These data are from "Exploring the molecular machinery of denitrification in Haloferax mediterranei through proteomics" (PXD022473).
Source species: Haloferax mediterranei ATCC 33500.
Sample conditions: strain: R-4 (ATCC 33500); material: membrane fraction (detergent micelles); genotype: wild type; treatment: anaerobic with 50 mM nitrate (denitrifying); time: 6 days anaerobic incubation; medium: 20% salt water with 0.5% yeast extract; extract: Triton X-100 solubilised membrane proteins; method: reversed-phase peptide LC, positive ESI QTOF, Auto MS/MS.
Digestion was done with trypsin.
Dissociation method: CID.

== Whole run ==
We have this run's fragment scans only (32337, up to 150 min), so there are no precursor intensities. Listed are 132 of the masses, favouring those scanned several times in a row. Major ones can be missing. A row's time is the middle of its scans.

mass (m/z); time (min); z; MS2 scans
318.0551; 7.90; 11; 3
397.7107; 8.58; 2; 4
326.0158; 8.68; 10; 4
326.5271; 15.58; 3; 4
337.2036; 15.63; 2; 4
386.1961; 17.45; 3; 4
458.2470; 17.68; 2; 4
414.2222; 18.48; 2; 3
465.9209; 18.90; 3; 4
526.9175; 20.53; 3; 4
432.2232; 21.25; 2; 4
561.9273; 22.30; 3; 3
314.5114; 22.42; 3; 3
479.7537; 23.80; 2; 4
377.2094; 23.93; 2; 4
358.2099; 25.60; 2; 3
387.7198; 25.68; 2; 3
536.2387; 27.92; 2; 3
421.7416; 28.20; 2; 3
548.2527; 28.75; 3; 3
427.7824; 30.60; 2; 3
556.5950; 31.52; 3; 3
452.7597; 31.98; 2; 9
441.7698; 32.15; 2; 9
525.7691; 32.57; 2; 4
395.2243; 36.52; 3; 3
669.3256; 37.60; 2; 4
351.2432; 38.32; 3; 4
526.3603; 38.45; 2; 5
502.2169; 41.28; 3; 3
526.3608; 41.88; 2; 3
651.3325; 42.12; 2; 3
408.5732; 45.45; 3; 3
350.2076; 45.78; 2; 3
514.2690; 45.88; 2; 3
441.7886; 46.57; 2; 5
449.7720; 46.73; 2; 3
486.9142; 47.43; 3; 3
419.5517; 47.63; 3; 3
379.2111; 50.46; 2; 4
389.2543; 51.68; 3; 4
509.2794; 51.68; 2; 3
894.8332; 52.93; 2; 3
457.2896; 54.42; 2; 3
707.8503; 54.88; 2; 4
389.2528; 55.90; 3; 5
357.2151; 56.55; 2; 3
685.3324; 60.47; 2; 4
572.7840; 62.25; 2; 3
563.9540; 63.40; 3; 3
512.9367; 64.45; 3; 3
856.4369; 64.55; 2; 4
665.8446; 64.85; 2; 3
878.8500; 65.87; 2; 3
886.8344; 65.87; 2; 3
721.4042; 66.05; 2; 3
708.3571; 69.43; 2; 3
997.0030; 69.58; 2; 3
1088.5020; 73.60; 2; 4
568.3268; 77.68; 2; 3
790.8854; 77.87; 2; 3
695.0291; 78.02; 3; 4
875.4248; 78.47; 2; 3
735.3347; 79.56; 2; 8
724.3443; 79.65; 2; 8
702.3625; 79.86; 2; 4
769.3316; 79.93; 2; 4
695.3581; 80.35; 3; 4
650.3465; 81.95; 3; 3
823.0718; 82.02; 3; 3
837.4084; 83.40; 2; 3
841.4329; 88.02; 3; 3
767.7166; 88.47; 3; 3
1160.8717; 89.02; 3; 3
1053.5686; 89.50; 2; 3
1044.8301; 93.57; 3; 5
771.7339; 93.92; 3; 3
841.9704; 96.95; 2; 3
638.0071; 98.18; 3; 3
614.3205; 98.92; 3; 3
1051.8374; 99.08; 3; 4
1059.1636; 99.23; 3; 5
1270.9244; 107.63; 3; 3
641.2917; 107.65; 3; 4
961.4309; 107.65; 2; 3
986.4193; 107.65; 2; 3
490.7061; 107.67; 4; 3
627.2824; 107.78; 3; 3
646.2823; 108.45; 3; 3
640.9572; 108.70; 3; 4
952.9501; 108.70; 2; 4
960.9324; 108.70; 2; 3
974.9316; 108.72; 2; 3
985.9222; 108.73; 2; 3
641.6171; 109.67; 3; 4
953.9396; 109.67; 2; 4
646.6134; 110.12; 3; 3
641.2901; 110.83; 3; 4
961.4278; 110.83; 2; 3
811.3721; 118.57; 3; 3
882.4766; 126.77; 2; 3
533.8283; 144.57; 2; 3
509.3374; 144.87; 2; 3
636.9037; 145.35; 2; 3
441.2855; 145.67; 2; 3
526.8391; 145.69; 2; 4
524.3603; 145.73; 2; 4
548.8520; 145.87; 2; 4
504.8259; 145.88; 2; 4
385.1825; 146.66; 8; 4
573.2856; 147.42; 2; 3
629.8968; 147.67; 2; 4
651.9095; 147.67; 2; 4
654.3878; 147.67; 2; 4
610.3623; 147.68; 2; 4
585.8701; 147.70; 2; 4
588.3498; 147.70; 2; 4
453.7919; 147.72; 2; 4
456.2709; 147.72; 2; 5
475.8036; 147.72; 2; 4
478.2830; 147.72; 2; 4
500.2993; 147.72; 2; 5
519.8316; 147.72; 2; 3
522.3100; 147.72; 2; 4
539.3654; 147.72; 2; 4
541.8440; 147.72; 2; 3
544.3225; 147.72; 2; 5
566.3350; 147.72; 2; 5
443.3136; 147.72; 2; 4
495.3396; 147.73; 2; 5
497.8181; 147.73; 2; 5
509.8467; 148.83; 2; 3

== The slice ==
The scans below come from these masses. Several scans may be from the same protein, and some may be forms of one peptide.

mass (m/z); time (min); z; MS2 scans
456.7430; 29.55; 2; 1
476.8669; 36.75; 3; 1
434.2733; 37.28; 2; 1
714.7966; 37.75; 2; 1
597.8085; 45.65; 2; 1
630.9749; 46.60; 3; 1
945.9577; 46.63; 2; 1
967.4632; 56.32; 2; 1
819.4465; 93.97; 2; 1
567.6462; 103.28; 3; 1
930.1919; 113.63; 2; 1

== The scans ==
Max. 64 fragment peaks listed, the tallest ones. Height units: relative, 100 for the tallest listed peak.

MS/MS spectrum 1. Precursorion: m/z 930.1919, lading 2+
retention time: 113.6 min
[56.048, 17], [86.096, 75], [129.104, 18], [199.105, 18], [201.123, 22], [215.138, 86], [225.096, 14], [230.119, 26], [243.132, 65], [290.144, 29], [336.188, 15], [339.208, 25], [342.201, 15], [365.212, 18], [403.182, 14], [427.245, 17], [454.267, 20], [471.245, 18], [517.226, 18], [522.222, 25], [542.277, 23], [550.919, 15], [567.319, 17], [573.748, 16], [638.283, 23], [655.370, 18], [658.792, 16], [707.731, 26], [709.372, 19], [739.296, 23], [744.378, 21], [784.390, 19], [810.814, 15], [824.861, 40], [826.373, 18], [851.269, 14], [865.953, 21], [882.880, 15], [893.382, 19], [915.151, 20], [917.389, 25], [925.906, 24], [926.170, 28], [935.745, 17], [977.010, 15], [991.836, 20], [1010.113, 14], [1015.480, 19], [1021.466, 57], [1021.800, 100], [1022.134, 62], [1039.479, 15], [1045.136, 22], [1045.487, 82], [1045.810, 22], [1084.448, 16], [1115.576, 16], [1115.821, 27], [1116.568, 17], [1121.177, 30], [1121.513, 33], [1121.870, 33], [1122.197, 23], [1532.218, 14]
Leading candidate: no peptide assigned

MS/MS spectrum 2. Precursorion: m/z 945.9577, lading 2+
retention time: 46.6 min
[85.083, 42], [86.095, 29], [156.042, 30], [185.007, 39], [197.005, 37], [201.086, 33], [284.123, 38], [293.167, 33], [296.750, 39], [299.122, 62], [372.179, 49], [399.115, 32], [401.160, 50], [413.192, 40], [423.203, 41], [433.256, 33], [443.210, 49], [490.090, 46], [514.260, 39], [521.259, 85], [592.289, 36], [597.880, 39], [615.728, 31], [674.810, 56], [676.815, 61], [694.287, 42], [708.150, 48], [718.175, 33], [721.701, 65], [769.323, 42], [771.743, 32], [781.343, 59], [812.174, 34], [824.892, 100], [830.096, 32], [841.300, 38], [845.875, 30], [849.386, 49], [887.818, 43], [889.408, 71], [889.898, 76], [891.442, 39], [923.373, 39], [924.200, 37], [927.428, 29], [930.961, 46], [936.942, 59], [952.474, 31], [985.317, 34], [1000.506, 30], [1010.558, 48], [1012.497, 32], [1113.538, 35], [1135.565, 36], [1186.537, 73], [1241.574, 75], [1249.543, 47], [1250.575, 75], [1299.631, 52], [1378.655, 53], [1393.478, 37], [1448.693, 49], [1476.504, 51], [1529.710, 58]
Leading candidate: IEEAAKDNEWLAASTDK - very high
Peak labels: y5 = 521.26, y6 = 592.29, y8 = 891.44, y13 = 1448.69, y15²⁺ = 824.89, y16²⁺ = 889.41, b3 = 372.18, b4 = 443.21, b5 = 514.26, b10 = 1186.54, b11 = 1299.63, b12-H2O²⁺ = 676.82, precursor-H2O²⁺ = 936.94, immonium L/I = 86.10

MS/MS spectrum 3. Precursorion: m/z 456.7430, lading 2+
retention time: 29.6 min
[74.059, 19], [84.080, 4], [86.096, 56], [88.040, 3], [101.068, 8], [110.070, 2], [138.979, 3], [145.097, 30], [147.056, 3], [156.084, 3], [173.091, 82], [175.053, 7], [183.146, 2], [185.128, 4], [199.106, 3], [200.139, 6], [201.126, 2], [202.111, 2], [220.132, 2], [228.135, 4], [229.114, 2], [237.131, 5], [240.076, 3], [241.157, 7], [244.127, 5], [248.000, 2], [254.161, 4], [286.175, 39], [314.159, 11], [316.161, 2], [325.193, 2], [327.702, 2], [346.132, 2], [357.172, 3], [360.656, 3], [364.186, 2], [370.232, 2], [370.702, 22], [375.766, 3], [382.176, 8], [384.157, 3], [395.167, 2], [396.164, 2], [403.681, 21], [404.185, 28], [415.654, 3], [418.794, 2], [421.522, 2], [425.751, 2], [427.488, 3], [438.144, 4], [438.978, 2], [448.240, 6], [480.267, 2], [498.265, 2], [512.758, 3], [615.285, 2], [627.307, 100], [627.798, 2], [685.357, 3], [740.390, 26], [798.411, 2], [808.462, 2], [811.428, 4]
Leading candidate: unidentified

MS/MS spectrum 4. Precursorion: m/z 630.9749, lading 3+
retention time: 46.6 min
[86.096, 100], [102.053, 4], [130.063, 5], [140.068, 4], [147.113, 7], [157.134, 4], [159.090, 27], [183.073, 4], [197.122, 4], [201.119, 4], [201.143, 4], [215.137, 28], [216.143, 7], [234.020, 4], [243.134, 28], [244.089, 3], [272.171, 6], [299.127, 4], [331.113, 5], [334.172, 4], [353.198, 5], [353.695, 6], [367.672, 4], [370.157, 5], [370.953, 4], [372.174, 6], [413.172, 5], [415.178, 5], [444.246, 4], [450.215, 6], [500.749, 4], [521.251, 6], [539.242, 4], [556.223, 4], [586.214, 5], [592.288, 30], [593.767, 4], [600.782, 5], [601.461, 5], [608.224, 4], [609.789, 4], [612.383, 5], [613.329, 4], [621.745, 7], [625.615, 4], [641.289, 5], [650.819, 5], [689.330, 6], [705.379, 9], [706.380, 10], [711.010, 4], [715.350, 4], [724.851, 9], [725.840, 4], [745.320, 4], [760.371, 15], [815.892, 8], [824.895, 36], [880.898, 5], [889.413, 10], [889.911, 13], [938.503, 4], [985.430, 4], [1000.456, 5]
Same neutral mass as scan 2, at another charge and at about the same time. Shared peaks include that scan's b3, y5, y6, y15²⁺ and y16²⁺.
Leading candidate: IEEAAKDNEWLAASTDK - very high
Peak labels: y1 = 147.11, y4 = 450.22, y5 = 521.25, y6 = 592.29, y7 = 705.38, y7²⁺ = 353.20, y12²⁺ = 689.33, y13²⁺ = 724.85, y14²⁺ = 760.37, y15²⁺ = 824.90, y16²⁺ = 889.41, b2 = 243.13, b3 = 372.17, b9 = 1000.46, b10²⁺ = 593.77, y15-H2O²⁺ = 815.89, y16-NH3²⁺ = 880.90, a2 = 215.14, immonium L/I = 86.10, immonium E = 102.05, immonium W = 159.09, a2 isotope = 216.14, y16²⁺ isotope = 889.91

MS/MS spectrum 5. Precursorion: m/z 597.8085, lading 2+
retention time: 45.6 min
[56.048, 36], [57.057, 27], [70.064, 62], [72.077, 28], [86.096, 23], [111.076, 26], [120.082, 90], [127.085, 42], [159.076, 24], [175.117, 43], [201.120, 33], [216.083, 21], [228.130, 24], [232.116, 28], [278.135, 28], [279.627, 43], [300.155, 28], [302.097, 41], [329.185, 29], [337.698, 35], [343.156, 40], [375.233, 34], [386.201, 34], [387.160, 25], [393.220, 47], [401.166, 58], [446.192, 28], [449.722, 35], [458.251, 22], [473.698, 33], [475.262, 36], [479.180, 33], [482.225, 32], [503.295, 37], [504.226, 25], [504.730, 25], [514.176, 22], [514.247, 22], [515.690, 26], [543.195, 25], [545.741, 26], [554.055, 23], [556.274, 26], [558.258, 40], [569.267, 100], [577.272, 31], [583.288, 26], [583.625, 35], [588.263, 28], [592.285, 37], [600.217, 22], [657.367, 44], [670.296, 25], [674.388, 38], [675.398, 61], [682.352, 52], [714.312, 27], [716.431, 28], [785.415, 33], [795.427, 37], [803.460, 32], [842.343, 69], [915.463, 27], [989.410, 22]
Leading candidate: not identified

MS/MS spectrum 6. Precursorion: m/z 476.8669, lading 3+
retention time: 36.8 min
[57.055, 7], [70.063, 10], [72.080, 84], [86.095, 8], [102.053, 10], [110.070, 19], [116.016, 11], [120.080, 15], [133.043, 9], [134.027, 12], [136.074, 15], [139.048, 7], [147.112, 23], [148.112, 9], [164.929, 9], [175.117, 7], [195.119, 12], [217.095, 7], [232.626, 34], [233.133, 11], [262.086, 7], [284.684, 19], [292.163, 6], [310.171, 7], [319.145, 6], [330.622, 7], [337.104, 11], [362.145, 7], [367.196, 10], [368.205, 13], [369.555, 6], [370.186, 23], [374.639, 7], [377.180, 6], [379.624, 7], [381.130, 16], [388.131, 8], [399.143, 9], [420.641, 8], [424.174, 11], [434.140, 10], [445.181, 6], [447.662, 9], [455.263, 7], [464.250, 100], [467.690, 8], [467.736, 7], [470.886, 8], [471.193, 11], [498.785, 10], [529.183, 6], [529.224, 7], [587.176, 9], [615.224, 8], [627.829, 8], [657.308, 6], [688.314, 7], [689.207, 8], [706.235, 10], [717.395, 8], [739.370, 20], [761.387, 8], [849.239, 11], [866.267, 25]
Leading candidate: C(cam)THFC(cam)C(cam)VPGYK - very high
Peak labels: y1 = 147.11, y2 = 310.17, y3 = 367.20, y4 = 464.25, y4²⁺ = 232.63, b2 = 262.09, b3 = 399.14, b5 = 706.24, b6 = 866.27, y2-H2O = 292.16, b3-H2O = 381.13, a1 = 133.04, precursor-NH3³⁺ = 471.19, immonium P = 70.06, immonium V = 72.08, immonium H = 110.07, immonium F = 120.08, immonium Y = 136.07

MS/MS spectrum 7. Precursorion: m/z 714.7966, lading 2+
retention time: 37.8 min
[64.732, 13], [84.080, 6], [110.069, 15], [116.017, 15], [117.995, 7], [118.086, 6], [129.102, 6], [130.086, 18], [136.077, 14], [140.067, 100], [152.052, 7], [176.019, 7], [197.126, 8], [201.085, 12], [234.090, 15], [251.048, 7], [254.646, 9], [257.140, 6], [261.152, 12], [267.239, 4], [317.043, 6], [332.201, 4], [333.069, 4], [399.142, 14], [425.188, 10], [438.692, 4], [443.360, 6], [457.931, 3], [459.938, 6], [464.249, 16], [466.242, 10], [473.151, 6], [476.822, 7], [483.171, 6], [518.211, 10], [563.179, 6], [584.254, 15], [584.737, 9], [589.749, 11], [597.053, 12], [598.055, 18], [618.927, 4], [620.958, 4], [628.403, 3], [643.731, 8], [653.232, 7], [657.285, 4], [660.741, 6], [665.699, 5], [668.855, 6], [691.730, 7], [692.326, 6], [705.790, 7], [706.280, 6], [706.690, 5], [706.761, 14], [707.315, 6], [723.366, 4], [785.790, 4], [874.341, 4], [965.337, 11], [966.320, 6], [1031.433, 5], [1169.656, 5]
Leading candidate: C(cam)THFC(cam)C(cam)VPGYK - high
Peak labels: y4 = 464.25, y9²⁺ = 584.25, b3 = 399.14, b7 = 965.34, b7²⁺ = 483.17, y1-H2O = 129.10, y1-NH3 = 130.09, a2 = 234.09, precursor-H2O²⁺ = 705.79, precursor-NH3²⁺ = 706.28, immonium K-NH3 = 84.08, immonium H = 110.07, immonium Y = 136.08

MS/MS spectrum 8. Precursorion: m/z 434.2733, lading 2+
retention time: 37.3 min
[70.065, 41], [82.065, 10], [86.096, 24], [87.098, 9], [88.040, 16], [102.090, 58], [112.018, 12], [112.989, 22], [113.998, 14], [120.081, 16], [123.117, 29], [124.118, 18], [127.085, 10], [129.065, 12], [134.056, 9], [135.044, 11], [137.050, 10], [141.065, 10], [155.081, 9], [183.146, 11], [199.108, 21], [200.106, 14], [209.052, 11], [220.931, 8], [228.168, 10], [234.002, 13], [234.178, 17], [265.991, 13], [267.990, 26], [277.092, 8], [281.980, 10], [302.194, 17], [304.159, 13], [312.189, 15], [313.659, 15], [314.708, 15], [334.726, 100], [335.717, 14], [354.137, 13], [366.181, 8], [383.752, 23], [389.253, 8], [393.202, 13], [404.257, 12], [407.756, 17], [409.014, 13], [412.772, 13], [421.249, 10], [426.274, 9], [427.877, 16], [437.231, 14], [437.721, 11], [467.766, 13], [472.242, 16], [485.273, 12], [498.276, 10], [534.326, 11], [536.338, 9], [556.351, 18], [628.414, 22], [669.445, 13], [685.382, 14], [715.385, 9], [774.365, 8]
Leading candidate: no confident match

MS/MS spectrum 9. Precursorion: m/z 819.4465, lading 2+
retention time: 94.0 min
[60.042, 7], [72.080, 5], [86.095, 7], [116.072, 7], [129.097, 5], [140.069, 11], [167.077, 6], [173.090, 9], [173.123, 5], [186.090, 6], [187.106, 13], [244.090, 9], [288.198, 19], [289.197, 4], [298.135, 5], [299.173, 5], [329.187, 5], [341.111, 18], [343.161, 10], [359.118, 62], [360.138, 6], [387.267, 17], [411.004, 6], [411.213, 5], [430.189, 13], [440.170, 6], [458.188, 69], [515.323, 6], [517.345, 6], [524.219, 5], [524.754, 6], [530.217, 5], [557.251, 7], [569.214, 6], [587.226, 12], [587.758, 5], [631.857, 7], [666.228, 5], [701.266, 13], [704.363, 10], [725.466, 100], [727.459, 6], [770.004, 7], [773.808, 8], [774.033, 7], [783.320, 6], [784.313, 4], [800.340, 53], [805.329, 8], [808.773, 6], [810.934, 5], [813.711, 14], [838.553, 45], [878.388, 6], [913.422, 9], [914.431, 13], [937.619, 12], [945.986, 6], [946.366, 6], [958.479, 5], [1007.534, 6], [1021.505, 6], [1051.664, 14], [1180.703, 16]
Leading candidate: (fo)-SQDVENVIPIQVLR - moderate; S(fo)QDVENVIPIQVLR - very low
Peak labels, assuming the first: y2 = 288.20, y3 = 387.27, y4 = 515.32, y6 = 725.47, y7 = 838.55, y8 = 937.62, y9 = 1051.66, y10 = 1180.70, b2 = 244.09, b3 = 359.12, b4 = 458.19, b5 = 587.23, b6 = 701.27, b7 = 800.34, b8 = 913.42, b3-H2O = 341.11, b4-H2O = 440.17, b5-H2O = 569.21, b7-NH3 = 783.32, a4 = 430.19, precursor-NH3²⁺ = 810.93, internal-QDV = 343.16, immonium V = 72.08, immonium L/I = 86.10

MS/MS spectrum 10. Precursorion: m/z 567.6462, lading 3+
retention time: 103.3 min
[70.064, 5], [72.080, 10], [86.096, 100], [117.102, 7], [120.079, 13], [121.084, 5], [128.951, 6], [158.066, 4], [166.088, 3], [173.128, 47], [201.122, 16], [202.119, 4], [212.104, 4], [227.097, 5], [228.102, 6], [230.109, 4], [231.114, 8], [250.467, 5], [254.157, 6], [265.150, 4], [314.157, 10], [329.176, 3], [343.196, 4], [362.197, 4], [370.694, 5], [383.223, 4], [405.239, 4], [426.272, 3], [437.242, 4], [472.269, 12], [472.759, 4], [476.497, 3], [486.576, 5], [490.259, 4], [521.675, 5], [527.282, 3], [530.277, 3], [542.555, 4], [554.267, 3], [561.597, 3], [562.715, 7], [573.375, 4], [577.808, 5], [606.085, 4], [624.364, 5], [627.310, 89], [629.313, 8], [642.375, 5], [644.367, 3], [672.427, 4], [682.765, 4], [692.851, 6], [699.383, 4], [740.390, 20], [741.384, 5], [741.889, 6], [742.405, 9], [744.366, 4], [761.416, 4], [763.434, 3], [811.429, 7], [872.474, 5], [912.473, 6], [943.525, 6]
Leading candidate: SIVQTLFTALPRPEE - high
Peak labels: y5 = 627.31, y5²⁺ = 314.16, y6 = 740.39, y6²⁺ = 370.69, y7 = 811.43, y8 = 912.47, y9²⁺ = 530.28, b2 = 201.12, b6 = 642.38, y10-H2O²⁺ = 577.81, y12-NH3²⁺ = 692.85, y13-H2O²⁺ = 741.89, b6-H2O = 624.36, b8-H2O = 872.47, b9-H2O = 943.53, a2 = 173.13, internal-QTL = 343.20, immonium P = 70.06, immonium V = 72.08, immonium L/I = 86.10, immonium F = 120.08

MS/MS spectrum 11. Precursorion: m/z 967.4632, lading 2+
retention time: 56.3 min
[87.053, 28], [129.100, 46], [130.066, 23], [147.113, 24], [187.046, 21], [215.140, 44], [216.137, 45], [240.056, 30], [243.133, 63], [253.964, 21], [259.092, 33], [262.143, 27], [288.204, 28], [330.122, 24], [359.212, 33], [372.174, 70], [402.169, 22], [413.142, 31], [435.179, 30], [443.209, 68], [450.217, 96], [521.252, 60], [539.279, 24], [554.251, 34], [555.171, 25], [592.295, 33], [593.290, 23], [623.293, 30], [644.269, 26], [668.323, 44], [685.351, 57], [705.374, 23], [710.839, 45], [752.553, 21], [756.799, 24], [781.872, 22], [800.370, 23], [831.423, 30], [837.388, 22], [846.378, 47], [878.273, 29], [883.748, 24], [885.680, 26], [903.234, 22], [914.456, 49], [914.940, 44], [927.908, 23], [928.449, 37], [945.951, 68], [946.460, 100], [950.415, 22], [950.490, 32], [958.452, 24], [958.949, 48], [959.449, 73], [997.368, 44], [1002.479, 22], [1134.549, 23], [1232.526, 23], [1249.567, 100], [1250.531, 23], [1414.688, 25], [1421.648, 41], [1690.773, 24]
Against scan 4, this peptide measures about 43.01 Da heavier. Shared peaks include that scan's b2, b3, y1, y4, y5, y6 and y7. Shifted by that mass, divided by the ion's charge: scan 4's y12²⁺ to 710.84, y14²⁺ to 781.87.
Leading candidate: IEEAAK(carb)DNEWLAASTDK - high
Peak labels: y1 = 147.11, y2 = 262.14, y4 = 450.22, y5 = 521.25, y6 = 592.30, y7 = 705.37, y10 = 1134.55, y11 = 1249.57, y12²⁺ = 710.84, y14²⁺ = 781.87, b2 = 243.13, b3 = 372.17, b4 = 443.21, b6 = 685.35, b7 = 800.37, y1-H2O = 129.10, y9-H2O = 1002.48, y11-NH3 = 1232.53, y15-H2O²⁺ = 837.39, b6-NH3 = 668.32, a2 = 215.14, precursor-H2O²⁺ = 958.45, precursor-NH3²⁺ = 958.95, internal-EE = 259.09, precursor-NH3²⁺ isotope = 959.45

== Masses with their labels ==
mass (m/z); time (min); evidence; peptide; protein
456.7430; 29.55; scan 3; unassigned; -
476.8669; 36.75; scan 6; C(cam)THFC(cam)C(cam)VPGYK; petA
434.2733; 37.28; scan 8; unassigned; -
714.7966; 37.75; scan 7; C(cam)THFC(cam)C(cam)VPGYK; petA
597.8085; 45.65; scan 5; unassigned; -
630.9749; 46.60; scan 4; IEEAAKDNEWLAASTDK; petA
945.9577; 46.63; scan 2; IEEAAKDNEWLAASTDK; petA
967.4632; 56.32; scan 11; IEEAAK(carb)DNEWLAASTDK; petA
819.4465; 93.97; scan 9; (fo)-SQDVENVIPIQVLR (site uncertain); petA
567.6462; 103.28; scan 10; SIVQTLFTALPRPEE; petA
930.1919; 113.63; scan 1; unassigned; -

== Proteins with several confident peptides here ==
- Scans 2, 4, 6, 7, 9, 10 and 11: 4 peptides of Cytochrome B (petA, I3R7V4). These scans cover residues 188-201, 205-221, 230-240 and 267-281 of its 281 residues.